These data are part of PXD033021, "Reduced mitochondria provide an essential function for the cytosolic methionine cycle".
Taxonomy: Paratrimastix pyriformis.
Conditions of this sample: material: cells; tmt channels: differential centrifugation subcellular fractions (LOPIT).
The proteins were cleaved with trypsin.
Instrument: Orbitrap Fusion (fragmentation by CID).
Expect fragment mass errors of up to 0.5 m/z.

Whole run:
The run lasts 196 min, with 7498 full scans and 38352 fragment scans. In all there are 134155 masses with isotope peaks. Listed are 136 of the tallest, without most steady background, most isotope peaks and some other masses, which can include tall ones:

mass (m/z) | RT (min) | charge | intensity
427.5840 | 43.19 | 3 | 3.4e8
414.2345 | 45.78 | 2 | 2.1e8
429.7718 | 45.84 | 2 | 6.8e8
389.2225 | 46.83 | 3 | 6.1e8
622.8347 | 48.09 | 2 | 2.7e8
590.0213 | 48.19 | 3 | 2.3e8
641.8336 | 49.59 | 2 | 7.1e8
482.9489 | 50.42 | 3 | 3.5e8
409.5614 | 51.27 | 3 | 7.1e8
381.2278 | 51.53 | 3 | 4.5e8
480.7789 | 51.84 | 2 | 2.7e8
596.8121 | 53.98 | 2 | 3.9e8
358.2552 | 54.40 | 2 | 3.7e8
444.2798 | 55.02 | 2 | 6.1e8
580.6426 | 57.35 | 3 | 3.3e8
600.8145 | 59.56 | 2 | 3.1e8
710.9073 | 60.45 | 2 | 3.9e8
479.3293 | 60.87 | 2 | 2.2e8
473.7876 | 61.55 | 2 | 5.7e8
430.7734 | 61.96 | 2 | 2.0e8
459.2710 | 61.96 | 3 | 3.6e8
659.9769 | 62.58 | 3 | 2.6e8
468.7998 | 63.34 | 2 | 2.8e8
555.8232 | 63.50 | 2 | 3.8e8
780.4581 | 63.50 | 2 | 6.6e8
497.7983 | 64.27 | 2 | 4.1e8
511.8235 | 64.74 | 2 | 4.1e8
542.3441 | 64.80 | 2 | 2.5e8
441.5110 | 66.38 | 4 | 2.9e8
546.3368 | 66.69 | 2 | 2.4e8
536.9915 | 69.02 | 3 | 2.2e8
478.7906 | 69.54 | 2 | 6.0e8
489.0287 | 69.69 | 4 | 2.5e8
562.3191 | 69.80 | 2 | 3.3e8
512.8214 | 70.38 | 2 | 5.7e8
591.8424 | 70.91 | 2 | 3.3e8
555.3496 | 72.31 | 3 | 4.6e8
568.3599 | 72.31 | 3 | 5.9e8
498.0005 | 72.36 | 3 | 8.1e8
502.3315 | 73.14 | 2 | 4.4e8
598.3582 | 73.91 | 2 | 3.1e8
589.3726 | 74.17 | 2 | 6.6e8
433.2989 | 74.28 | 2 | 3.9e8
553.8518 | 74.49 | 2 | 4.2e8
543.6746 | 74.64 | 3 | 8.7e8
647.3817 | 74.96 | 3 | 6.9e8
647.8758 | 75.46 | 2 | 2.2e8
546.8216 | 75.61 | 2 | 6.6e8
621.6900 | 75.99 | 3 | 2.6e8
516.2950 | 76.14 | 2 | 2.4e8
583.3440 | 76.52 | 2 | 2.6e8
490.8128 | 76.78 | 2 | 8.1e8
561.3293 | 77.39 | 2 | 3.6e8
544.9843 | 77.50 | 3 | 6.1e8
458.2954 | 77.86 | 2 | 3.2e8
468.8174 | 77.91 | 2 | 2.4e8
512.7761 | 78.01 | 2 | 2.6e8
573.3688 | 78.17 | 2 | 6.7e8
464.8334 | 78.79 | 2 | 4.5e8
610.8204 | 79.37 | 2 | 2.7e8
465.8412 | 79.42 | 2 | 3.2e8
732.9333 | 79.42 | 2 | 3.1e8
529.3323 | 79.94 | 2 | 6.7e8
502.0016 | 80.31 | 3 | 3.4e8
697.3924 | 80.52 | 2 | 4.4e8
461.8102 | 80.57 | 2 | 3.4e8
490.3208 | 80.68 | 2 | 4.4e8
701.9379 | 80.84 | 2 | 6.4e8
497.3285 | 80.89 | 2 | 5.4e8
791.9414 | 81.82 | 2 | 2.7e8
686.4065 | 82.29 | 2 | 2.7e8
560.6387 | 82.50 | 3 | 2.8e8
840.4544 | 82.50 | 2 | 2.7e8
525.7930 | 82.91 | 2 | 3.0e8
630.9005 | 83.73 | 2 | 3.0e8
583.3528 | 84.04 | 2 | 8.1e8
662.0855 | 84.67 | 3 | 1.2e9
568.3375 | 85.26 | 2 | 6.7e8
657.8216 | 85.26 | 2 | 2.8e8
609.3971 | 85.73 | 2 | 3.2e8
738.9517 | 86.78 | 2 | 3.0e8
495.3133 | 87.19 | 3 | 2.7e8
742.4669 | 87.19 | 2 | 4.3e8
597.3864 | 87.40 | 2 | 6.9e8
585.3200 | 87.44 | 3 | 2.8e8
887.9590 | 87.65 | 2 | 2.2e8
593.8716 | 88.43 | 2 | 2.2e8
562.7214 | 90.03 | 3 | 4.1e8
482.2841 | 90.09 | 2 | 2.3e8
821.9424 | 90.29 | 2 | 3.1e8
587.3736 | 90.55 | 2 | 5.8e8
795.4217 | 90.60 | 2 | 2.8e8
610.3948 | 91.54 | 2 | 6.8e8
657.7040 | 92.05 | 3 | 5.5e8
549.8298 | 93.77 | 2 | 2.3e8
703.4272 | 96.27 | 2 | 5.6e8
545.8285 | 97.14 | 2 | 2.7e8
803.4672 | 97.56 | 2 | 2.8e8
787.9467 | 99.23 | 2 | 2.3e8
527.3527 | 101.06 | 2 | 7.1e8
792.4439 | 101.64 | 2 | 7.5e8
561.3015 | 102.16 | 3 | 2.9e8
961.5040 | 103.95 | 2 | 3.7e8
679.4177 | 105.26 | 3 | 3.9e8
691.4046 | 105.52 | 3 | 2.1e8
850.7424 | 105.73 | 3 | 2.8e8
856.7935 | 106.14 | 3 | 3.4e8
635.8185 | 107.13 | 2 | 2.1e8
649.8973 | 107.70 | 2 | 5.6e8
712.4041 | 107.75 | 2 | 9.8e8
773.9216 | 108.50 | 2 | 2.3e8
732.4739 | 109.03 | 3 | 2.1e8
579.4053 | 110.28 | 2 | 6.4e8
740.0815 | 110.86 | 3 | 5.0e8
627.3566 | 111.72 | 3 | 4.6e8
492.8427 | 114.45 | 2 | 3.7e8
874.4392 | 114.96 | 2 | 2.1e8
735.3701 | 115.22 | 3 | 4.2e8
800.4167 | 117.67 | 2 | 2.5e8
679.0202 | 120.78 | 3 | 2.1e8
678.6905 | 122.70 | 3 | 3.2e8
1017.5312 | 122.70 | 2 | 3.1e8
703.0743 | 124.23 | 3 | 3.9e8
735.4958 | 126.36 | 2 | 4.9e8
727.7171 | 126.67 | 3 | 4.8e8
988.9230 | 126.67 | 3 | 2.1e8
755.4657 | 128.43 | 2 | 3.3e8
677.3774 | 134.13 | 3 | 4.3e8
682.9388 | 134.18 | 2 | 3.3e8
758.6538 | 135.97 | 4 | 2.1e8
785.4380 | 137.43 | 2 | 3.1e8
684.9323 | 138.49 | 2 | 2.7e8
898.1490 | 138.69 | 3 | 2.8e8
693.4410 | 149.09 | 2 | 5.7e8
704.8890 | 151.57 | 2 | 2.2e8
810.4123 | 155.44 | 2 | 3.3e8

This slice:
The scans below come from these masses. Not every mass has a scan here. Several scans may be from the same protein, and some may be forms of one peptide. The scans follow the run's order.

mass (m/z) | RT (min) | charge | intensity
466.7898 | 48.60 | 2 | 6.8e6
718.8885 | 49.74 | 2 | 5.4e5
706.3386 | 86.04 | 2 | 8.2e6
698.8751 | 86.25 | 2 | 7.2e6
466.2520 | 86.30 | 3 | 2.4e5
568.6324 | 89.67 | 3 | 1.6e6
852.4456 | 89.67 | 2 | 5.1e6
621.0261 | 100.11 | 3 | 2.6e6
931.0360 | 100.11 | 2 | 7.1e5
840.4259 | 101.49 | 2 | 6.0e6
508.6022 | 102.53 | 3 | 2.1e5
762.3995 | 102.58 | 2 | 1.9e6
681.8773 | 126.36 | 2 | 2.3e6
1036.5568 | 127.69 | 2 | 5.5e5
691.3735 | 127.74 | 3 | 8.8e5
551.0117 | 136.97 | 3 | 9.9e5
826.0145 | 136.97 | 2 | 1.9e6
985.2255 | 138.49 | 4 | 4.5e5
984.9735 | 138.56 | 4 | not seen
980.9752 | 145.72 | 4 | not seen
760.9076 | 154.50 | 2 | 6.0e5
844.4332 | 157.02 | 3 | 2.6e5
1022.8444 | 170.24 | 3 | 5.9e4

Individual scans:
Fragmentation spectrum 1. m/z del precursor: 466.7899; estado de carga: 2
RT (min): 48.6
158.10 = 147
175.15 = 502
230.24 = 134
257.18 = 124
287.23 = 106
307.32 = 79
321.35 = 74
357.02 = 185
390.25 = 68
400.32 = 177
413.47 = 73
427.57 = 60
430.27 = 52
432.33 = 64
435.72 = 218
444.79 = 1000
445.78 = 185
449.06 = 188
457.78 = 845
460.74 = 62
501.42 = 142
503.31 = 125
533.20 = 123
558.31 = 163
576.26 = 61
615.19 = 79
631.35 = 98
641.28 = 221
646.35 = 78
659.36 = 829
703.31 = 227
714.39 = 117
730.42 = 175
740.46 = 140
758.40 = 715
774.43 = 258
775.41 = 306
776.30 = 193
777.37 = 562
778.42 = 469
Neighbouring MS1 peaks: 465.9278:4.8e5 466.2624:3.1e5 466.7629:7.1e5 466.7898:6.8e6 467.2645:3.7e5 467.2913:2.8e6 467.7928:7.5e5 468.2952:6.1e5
Matched peaks:
| m/z | ion |
|---|---|
| 158.10 | y1-NH3+ |
| 175.15 | y1+ |
| 257.18 | y2-NH3+ |
| 287.23 | b1+ |
| 400.32 | b2+ |
| 432.33 | y4+ |
| 457.78 | precursor-H2O++ |
| 501.42 | b3+ |
| 533.20 | y5+ |
| 558.31 | b4+ |
| 631.35 | a5+ |
| 646.35 | y6+ |
| 659.36 | b5+ |
| 730.42 | a6+ |
| 740.46 | b6-H2O+ |
| 758.40 | b6+ |
Top candidate: (tmt)-GLTGTVR (low); alternatively (tmt)-GITGTVR (very low)
I/L variants: identical fragment masses.

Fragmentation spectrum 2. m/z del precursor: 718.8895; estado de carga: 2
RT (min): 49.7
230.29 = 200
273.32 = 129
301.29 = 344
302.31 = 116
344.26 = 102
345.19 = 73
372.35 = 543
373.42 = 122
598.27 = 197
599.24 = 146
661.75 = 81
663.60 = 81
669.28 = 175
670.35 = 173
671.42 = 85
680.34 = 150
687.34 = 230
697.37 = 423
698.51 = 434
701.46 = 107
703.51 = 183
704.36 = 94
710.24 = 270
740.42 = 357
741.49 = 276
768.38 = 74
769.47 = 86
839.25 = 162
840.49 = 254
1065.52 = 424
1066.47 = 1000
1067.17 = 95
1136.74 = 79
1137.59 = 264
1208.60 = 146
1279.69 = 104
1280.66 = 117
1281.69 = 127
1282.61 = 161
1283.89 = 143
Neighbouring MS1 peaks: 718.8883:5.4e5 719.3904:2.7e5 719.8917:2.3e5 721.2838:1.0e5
Matched peaks:
| m/z | ion |
|---|---|
| 273.32 | a1+ |
| 301.29 | b1+ |
| 344.26 | a2+ |
| 372.35 | b2+ |
| 373.42 | b2+ M+1 |
| 598.27 | b4+ |
| 669.28 | b5+ |
| 680.34 | y7-NH3+ |
| 697.37 | y7+ |
| 740.42 | b6+ |
| 768.38 | y8+ |
| 839.25 | y9+ |
| 1065.52 | y11+ |
| 1136.74 | y12+ |
| 1137.59 | a11+ |
Top candidate: (tmt)-AAPEAAPPGSSPR (high)

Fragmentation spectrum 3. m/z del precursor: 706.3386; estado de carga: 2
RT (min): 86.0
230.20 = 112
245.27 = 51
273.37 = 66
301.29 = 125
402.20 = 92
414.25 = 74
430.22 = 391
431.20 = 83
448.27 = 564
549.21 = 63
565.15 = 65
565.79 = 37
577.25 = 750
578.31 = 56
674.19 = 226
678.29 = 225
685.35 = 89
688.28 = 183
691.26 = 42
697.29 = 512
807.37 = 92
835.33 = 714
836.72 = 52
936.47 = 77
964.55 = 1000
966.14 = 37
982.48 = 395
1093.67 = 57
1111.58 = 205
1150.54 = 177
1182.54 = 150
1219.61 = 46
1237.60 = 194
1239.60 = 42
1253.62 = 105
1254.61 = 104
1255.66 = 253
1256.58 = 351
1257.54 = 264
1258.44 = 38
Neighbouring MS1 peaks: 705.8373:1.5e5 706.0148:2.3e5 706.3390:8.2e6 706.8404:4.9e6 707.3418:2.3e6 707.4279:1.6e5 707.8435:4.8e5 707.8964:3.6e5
Matched peaks:
| m/z | ion |
|---|---|
| 245.27 | y2-NH3+ |
| 273.37 | a1+ |
| 301.29 | b1+ |
| 402.20 | a2+ |
| 430.22 | b2+ |
| 431.20 | b2+ M+1 |
| 448.27 | y3+ |
| 549.21 | a3+ |
| 577.25 | y4+ or b3+ |
| 688.28 | b4-H2O+ or y5-H2O+ |
| 697.29 | precursor-H2O++ |
| 807.37 | a5+ |
| 835.33 | y6+ |
| 936.47 | a6+ |
| 964.55 | b6+ |
| 982.48 | y7+ |
| 1093.67 | y8-H2O+ |
| 1111.58 | y8+ |
| 1150.54 | b7+ |
| 1219.61 | b8-H2O+ |
| 1237.60 | b8+ |
Top candidate: (tmt)-AEFEEEWSR (very high)

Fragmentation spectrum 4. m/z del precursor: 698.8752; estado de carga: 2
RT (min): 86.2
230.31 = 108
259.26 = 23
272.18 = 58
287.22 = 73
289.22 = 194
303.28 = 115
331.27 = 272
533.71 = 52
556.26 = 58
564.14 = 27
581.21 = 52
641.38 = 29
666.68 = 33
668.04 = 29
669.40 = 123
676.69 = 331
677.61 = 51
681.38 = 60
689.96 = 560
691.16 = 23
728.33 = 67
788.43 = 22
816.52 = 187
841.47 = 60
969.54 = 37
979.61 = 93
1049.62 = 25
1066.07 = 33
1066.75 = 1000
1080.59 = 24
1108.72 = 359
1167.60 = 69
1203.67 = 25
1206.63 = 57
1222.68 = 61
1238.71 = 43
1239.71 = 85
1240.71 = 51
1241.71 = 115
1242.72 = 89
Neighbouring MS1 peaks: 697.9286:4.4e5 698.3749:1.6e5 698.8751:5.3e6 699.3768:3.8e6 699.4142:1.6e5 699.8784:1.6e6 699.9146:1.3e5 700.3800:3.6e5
Matched peaks:
| m/z | ion |
|---|---|
| 272.18 | y2-NH3+ |
| 289.22 | y2+ |
| 303.28 | a1+ |
| 331.27 | b1+ |
| 556.26 | b3+ |
| 581.21 | y4+ |
| 641.38 | a4+ |
| 669.40 | b4+ |
| 689.96 | precursor-H2O++ |
| 728.33 | y5+ |
| 816.52 | b5+ |
| 841.47 | y6+ |
| 969.54 | y7+ |
| 979.61 | b6+ |
| 1049.62 | y8-NH3+ |
| 1066.75 | y8+ |
| 1080.59 | a7+ |
| 1108.72 | b7+ |
| 1222.68 | b8+ |
Top candidate: (tmt)-TPQLFYENR (very high)

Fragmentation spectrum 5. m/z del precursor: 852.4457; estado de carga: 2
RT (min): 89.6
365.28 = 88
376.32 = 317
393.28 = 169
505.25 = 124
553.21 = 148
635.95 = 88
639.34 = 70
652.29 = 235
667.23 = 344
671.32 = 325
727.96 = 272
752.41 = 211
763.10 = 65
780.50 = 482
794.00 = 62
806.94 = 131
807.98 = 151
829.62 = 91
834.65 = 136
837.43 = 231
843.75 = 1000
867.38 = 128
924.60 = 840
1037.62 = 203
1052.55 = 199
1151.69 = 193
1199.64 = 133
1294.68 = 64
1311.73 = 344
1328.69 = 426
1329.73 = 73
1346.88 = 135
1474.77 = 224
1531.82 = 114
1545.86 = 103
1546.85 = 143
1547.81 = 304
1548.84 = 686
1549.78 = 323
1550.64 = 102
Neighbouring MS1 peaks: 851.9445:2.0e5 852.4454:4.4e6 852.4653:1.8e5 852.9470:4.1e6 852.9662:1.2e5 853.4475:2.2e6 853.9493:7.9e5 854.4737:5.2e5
Matched peaks:
| m/z | ion |
|---|---|
| 365.28 | a1+ |
| 376.32 | y1+ |
| 393.28 | b1+ |
| 505.25 | y2+ |
| 553.21 | b2+ |
| 639.34 | a3+ |
| 652.29 | y3+ |
| 667.23 | b3+ |
| 752.41 | a4+ |
| 780.50 | y4+ |
| 837.43 | b5+ |
| 843.75 | precursor-H2O++ |
| 867.38 | y5+ |
| 924.60 | y6+ |
| 1037.62 | y7+ |
| 1052.55 | b7+ |
| 1151.69 | y8+ |
| 1199.64 | b8+ |
| 1294.68 | y9-NH3+ |
| 1311.73 | y9+ |
| 1328.69 | b9+ |
| 1329.73 | b9+ M+1 |
Top candidate: (tmt)-YC(cam)NLGSQFEK(tmt) (very high)

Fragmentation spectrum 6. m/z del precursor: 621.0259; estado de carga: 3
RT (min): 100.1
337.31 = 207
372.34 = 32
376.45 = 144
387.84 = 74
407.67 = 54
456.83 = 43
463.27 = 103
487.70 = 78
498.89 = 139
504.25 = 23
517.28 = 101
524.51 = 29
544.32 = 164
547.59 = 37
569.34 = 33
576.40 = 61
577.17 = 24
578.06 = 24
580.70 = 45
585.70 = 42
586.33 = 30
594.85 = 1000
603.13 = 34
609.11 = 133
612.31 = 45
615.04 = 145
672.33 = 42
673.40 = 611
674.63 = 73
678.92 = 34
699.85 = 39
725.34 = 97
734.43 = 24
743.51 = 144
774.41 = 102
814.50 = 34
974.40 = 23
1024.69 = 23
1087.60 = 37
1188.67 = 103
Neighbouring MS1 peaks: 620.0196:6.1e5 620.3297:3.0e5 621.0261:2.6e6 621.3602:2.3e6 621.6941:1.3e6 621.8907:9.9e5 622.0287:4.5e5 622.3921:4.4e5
Matched peaks:
| m/z | ion |
|---|---|
| 337.31 | y4++ |
| 376.45 | y1+ |
| 387.84 | y5++ |
| 407.67 | b8++ |
| 463.27 | y2+ |
| 487.70 | b9++ |
| 524.51 | y7++ |
| 544.32 | b10++ |
| 576.40 | y3+ |
| 594.85 | b11++ |
| 615.04 | precursor-H2O+++ |
| 672.33 | b6+ |
| 673.40 | y4+ |
| 699.85 | b13++ |
| 725.34 | b7-H2O+ |
| 734.43 | b14-H2O++ |
| 743.51 | b7+ or b14++ |
| 774.41 | y5+ |
| 814.50 | b8+ |
| 974.40 | b9+ |
| 1087.60 | b10+ |
| 1188.67 | b11+ |
Top candidate: (tmt)-AAGGSVAAC(cam)LTPLSK(tmt) (very high)

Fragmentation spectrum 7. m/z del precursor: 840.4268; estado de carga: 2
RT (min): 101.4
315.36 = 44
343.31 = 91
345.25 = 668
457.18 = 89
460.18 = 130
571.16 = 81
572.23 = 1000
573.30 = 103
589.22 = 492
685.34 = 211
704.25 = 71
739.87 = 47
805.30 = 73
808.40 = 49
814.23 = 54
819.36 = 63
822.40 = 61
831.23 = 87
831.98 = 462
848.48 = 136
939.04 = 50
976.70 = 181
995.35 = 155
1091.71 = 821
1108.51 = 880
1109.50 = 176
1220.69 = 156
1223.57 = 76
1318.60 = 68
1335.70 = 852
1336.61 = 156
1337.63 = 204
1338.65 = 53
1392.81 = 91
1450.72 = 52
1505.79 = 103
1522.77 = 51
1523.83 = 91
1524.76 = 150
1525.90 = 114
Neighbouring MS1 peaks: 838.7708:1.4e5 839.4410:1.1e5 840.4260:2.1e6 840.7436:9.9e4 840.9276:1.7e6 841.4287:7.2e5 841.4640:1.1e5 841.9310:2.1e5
Matched peaks:
| m/z | ion |
|---|---|
| 315.36 | a1+ |
| 343.31 | b1+ |
| 345.25 | y3+ |
| 457.18 | b2+ |
| 460.18 | y4+ |
| 571.16 | y5-H2O+ |
| 572.23 | b3+ |
| 573.30 | b3+ M+1 |
| 589.22 | y5+ |
| 685.34 | b4+ |
| 704.25 | y6+ |
| 814.23 | y7-H2O+ |
| 848.48 | b5+ |
| 976.70 | b6+ |
| 995.35 | y8+ |
| 1091.71 | b7+ |
| 1108.51 | y9+ |
| 1109.50 | y9+ M+1 |
| 1220.69 | b8+ |
| 1223.57 | y10+ |
| 1318.60 | b9-NH3+ |
| 1335.70 | b9+ |
| 1336.61 | b9+ M+1 |
| 1337.63 | y11+ |
| 1338.65 | y11+ M+1 |
| 1392.81 | b10+ |
| 1505.79 | b11+ |
Top candidate: (tmt)-LNDLYQDEDGLR (very high)

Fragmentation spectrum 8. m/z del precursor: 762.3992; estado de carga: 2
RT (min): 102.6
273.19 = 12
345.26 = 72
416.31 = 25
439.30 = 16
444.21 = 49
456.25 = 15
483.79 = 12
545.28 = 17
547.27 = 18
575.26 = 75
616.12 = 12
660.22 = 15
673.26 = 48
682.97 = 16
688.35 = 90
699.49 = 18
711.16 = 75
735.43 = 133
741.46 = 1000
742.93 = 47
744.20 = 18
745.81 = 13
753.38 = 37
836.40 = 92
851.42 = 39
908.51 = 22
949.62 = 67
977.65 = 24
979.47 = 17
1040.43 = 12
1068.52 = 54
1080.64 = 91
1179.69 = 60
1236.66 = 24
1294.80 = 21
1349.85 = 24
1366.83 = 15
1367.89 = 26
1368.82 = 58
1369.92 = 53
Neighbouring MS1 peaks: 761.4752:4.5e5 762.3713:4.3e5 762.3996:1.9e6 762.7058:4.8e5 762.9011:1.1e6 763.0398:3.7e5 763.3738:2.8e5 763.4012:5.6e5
Matched peaks:
| m/z | ion |
|---|---|
| 345.26 | b1+ |
| 416.31 | a2+ |
| 444.21 | b2+ |
| 456.25 | y4+ |
| 575.26 | b3+ |
| 673.26 | y6+ |
| 688.35 | b4+ |
| 753.38 | precursor-H2O++ |
| 836.40 | y7+ |
| 851.42 | b5+ |
| 908.51 | b6+ |
| 949.62 | y8+ |
| 1068.52 | b7+ |
| 1080.64 | y9+ |
| 1179.69 | y10+ |
| 1236.66 | b9+ |
| 1349.85 | b10+ |
Top candidate: (tmt)-DVMIYGC(cam)PALR (very high)

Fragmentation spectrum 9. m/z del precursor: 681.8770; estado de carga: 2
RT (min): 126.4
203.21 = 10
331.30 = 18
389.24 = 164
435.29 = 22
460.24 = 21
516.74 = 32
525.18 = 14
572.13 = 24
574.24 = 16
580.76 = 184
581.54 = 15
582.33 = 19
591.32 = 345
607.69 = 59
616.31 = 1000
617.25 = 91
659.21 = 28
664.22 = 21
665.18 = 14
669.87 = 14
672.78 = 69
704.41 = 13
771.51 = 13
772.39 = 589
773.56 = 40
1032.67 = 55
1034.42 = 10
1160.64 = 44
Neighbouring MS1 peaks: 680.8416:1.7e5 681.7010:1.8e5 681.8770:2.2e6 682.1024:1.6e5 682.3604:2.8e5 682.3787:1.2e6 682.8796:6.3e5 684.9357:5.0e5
Matched peaks:
| m/z | ion |
|---|---|
| 203.21 | y2+ |
| 331.30 | y3+ |
| 591.32 | y5+ |
| 659.21 | b4+ |
| 672.78 | precursor-H2O++ |
| 772.39 | b5+ |
| 773.56 | b5+ M+1 |
| 1032.67 | b7+ |
| 1160.64 | b8+ |
Top candidate: (tmt)-VTDNLPYQAL (very high)

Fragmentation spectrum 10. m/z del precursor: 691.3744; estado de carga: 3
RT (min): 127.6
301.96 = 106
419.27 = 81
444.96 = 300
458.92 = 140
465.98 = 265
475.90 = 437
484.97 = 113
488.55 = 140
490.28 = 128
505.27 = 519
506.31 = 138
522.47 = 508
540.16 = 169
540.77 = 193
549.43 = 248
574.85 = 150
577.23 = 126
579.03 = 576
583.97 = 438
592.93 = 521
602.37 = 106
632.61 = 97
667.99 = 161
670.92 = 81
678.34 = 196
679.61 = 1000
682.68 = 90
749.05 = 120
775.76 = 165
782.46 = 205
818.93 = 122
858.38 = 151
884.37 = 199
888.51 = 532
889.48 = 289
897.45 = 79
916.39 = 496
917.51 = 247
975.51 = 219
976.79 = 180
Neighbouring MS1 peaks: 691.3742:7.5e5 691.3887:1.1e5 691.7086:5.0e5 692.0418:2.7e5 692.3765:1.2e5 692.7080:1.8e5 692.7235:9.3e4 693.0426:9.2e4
Matched peaks:
| m/z | ion |
|---|---|
| 419.27 | y3+ |
| 444.96 | y8++ |
| 488.55 | y9++ |
| 490.28 | y4+ |
| 505.27 | b3+ |
| 506.31 | b3+ M+1 |
| 549.43 | b9++ |
| 577.23 | y5+ |
| 583.97 | b10-H2O++ |
| 592.93 | b10++ |
| 602.37 | b4+ |
| 632.61 | b11-H2O++ |
| 678.34 | y6+ |
| 884.37 | b16++ |
| 888.51 | y8+ |
| 889.48 | y8+ M+1 |
| 897.45 | b7+ |
| 975.51 | y9+ |
Top candidate: (tmt)-FGAPPPTAESPLTSALMR (very high)

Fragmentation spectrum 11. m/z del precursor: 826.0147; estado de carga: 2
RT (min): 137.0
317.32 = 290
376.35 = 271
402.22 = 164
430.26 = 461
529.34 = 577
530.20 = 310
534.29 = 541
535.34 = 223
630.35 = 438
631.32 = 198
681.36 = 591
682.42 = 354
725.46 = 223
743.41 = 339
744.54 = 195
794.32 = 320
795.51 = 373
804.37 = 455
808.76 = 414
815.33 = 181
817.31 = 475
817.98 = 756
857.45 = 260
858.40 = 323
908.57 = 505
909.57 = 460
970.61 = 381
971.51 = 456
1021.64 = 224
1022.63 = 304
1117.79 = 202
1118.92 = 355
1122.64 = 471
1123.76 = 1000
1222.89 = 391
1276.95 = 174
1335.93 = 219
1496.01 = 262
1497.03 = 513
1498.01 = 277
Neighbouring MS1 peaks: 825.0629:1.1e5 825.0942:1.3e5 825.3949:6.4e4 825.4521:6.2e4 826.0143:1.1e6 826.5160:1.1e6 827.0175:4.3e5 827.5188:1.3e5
Matched peaks:
| m/z | ion |
|---|---|
| 317.32 | b1+ |
| 376.35 | y1+ |
| 402.22 | a2+ |
| 430.26 | b2+ |
| 529.34 | b3+ |
| 534.29 | y3+ |
| 535.34 | y3+ M+1 |
| 630.35 | b4+ |
| 631.32 | b4+ M+1 |
| 681.36 | y4+ |
| 725.46 | b5-H2O+ |
| 743.41 | b5+ |
| 744.54 | b5+ M+1 |
| 794.32 | y5+ |
| 817.31 | precursor-H2O++ |
| 817.98 | precursor-NH3++ |
| 857.45 | b6+ |
| 908.57 | y6+ |
| 970.61 | b7+ |
| 1021.64 | y7+ |
| 1117.79 | b8+ |
| 1122.64 | y8+ |
Top candidate: (tmt)-SLVTLNLFGTK(tmt) (very high)

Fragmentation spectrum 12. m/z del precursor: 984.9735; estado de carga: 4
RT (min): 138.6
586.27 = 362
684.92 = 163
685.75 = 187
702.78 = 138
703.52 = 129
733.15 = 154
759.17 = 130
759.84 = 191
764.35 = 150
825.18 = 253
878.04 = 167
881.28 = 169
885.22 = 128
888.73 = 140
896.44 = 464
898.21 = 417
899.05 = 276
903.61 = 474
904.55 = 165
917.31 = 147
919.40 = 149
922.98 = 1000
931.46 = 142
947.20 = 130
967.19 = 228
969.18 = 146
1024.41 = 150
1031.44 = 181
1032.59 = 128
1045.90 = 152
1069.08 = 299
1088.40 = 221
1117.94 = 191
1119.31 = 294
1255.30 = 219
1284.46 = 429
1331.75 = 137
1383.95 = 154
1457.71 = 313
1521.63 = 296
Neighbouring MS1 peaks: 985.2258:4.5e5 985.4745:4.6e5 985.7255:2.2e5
Matched peaks:
| m/z | ion |
|---|---|
| 586.27 | y6+ |
| 685.75 | y12++ |
| 733.15 | y7+ |
| 896.44 | y8+ |
| 1024.41 | y9+ |
| 1031.44 | b7+ |
| 1032.59 | b7+ M+1 |
| 1088.40 | y20++ or y29+++ |
| 1119.31 | b18++ |
| 1284.46 | b21++ |
| 1383.95 | b23++ |
| 1457.71 | b24++ |
| 1521.63 | b25++ |
Top candidate: (tmt)-ENSDLNEPYLLMLPVHAANSEQAFQYM(ox)GPDAAR (high)

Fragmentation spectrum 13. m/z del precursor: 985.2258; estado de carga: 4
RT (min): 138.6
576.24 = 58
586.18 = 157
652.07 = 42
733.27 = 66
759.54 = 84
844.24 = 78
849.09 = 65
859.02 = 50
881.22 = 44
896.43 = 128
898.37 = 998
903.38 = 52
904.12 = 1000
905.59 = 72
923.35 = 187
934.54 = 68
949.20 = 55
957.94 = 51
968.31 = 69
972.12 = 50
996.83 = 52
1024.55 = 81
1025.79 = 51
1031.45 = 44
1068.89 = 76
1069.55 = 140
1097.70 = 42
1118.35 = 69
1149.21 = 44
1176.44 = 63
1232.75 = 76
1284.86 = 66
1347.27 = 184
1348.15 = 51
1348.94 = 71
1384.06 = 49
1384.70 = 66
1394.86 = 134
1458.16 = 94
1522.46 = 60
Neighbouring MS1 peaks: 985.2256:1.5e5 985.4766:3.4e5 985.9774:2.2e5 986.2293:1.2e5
Matched peaks:
| m/z | ion |
|---|---|
| 586.18 | y6+ |
| 733.27 | y7+ |
| 759.54 | b11++ |
| 896.43 | y8+ |
| 1024.55 | y9+ |
| 1031.45 | b7+ |
Top candidate: (tmt)-ENSDLNEPYLLMLPVHAANSEQAFQYM(ox)GPDAAR at M+1 (high)

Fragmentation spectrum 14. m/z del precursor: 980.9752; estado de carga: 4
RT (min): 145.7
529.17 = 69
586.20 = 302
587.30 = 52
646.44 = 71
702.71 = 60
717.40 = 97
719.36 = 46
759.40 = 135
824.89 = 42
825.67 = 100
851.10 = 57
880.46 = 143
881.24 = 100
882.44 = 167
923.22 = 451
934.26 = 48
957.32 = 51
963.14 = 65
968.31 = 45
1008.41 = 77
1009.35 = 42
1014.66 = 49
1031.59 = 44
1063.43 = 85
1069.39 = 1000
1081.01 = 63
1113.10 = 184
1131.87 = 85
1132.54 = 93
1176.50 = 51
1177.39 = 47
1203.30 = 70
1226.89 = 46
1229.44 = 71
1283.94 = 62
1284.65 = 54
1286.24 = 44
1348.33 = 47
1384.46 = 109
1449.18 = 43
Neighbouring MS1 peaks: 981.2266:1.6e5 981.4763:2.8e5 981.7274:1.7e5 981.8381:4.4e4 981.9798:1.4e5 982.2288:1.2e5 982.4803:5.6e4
Relative to scan 12, the neutral mass is about 15.99 Da lighter. Recurring here: scan 12's b7+ and y6+. Shifted by that mass: scan 12's y7+ to 717.40, y8+ to 880.46, y9+ to 1008.41.
Matched peaks:
| m/z | ion |
|---|---|
| 529.17 | y5+ |
| 586.20 | y6+ |
| 587.30 | y6+ M+1 |
| 717.40 | y7+ |
| 759.40 | b11++ |
| 880.46 | y8+ |
| 1008.41 | y9+ |
| 1009.35 | y9+ M+1 |
| 1031.59 | b7+ |
| 1348.33 | b22++ |
Top candidate: (tmt)-ENSDLNEPYLLMLPVHAANSEQAFQYMGPDAAR (high)

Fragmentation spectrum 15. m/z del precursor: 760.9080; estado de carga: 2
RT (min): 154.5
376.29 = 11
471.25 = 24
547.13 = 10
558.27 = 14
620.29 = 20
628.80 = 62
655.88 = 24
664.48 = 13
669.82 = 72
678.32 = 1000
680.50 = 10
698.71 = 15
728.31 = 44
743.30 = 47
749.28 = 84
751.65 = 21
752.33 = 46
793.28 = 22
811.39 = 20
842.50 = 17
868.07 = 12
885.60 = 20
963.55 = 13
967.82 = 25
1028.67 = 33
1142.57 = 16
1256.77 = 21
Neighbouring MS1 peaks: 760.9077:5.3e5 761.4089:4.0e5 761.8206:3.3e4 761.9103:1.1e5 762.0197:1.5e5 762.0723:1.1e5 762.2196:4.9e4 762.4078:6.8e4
Matched peaks:
| m/z | ion |
|---|---|
| 471.25 | b2+ |
| 558.27 | b3+ |
| 728.31 | b5+ |
| 793.28 | y6+ |
| 842.50 | b6+ |
| 1028.67 | b7+ |
| 1142.57 | b8+ |
| 1256.77 | b9+ |
Top candidate: (tmt)-QLSGLNWNNVF (high)

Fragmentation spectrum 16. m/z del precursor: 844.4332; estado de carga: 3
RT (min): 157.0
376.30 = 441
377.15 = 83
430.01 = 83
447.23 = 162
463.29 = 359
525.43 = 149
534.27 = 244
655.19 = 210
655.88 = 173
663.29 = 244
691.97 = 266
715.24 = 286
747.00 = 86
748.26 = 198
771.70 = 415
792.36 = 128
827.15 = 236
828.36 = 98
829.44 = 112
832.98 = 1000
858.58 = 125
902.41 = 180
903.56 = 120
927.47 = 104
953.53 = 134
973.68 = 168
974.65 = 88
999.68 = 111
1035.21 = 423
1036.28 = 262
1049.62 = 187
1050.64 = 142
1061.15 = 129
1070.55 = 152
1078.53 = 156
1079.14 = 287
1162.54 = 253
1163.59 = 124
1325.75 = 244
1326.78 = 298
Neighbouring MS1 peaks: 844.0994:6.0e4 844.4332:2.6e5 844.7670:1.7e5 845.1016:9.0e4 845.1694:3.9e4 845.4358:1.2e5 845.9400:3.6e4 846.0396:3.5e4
Matched peaks:
| m/z | ion |
|---|---|
| 376.30 | y1+ |
| 377.15 | y1+ M+1 |
| 463.29 | y2+ |
| 534.27 | y3+ |
| 663.29 | y4+ |
| 691.97 | b10++ |
| 748.26 | b11++ |
| 792.36 | y5+ |
| 902.41 | b6+ |
| 903.56 | b6+ M+1 |
| 999.68 | b15++ |
| 1035.21 | b16++ |
| 1049.62 | b7+ |
| 1050.64 | b7+ M+1 |
| 1162.54 | b8+ |
| 1163.59 | b8+ M+1 |
| 1325.75 | b9+ |
Top candidate: (tmt)-ESDIDLFLYGLN(deam)EEEASK(tmt) (very high)

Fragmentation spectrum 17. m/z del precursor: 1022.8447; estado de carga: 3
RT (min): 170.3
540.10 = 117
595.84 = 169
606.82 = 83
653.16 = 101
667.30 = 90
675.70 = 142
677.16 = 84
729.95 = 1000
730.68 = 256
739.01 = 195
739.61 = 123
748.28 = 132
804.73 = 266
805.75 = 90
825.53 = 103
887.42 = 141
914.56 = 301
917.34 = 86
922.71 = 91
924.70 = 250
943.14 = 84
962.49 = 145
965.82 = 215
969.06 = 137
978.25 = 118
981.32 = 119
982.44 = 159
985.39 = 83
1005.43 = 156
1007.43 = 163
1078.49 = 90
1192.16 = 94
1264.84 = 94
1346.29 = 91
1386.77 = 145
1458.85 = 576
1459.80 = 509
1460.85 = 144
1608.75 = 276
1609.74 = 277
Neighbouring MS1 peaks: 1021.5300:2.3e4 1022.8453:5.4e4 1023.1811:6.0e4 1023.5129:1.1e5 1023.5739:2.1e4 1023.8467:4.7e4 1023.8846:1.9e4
Matched peaks:
| m/z | ion |
|---|---|
| 653.16 | y5+ |
| 729.95 | y12++ |
| 804.73 | b12++ |
| 914.56 | b6-NH3+ |
| 917.34 | y7+ |
| 1078.49 | b7+ |
| 1458.85 | y12+ |
| 1459.80 | y12+ M+1 |
| 1608.75 | b12+ |
| 1609.74 | b12+ M+1 |
Top candidate: (tmt)-M(ox)TQPIDFLC(cam)SGLPPEFATYLTYTR (high)

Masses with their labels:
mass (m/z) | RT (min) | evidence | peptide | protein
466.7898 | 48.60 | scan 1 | (tmt)-GLTGTVR (I or L uncertain) | non-specific serine/threonine protein kinase (A0ABQ8UTM3)
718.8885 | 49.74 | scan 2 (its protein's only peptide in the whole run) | (tmt)-AAPEAAPPGSSPR | Kinesin motor domain-containing protein (A0ABQ8U5L3) (rests on one peptide)
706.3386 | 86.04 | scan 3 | (tmt)-AEFEEEWSR | non-specific serine/threonine protein kinase (A0ABQ8UTM3)
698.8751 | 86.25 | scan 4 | (tmt)-TPQLFYENR | non-specific serine/threonine protein kinase (A0ABQ8UTM3)
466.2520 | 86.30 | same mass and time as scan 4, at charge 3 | (tmt)-TPQLFYENR | non-specific serine/threonine protein kinase (A0ABQ8UTM3)
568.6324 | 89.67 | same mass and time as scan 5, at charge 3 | (tmt)-YC(cam)NLGSQFEK(tmt) | non-specific serine/threonine protein kinase (A0ABQ8UTM3)
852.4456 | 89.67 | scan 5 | (tmt)-YC(cam)NLGSQFEK(tmt) | non-specific serine/threonine protein kinase (A0ABQ8UTM3)
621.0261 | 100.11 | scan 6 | (tmt)-AAGGSVAAC(cam)LTPLSK(tmt) | Ankyrin repeat protein (A0ABQ8U654)
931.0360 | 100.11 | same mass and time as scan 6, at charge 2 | (tmt)-AAGGSVAAC(cam)LTPLSK(tmt) | Ankyrin repeat protein (A0ABQ8U654)
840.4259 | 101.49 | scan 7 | (tmt)-LNDLYQDEDGLR | non-specific serine/threonine protein kinase (A0ABQ8UTM3)
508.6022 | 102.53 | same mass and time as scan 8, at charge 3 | (tmt)-DVMIYGC(cam)PALR | USP domain-containing protein (A0ABQ8UIY8)
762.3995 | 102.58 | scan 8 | (tmt)-DVMIYGC(cam)PALR | USP domain-containing protein (A0ABQ8UIY8)
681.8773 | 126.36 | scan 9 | (tmt)-VTDNLPYQAL | Ankyrin repeat protein (A0ABQ8U654)
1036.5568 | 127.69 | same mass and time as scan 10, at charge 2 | (tmt)-FGAPPPTAESPLTSALMR | USP domain-containing protein (A0ABQ8UIY8)
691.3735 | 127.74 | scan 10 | (tmt)-FGAPPPTAESPLTSALMR | USP domain-containing protein (A0ABQ8UIY8)
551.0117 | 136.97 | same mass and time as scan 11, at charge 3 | (tmt)-SLVTLNLFGTK(tmt) | USP domain-containing protein (A0ABQ8UIY8)
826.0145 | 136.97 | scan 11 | (tmt)-SLVTLNLFGTK(tmt) | USP domain-containing protein (A0ABQ8UIY8)
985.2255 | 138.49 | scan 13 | (tmt)-ENSDLNEPYLLMLPVHAANSEQAFQYM(ox)GPDAAR at M+1 | Ankyrin repeat protein (A0ABQ8U654)
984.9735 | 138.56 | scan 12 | (tmt)-ENSDLNEPYLLMLPVHAANSEQAFQYM(ox)GPDAAR | Ankyrin repeat protein (A0ABQ8U654)
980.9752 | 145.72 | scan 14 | (tmt)-ENSDLNEPYLLMLPVHAANSEQAFQYMGPDAAR | Ankyrin repeat protein (A0ABQ8U654)
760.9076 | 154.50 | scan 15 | (tmt)-QLSGLNWNNVF | Ankyrin repeat protein (A0ABQ8U654)
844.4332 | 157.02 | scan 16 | (tmt)-ESDIDLFLYGLN(deam)EEEASK(tmt) | Ankyrin repeat protein (A0ABQ8U654)
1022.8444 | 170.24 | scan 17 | (tmt)-M(ox)TQPIDFLC(cam)SGLPPEFATYLTYTR | non-specific serine/threonine protein kinase (A0ABQ8UTM3)

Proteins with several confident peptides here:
- Scans 1, 3, 4, 5, 7 and 17: 6 peptides of non-specific serine/threonine protein kinase (PAPYR_1119, A0ABQ8UTM3). These scans cover residues 78-86, 205-211, 266-289, 663-674, 745-754 and 812-820 of its 1114 residues.
- Scans 6, 9, 12, 13, 14, 15 and 16: 5 peptides of Ankyrin repeat protein (PAPYR_10338, A0ABQ8U654). These scans cover residues 41-73, 110-135, 152-169 and 178-187 of its 2194 residues.
- Scans 8, 10 and 11: 3 peptides of USP domain-containing protein (PAPYR_7907, A0ABQ8UIY8). These scans cover residues 568-585, 699-709 and 801-811 of its 1945 residues.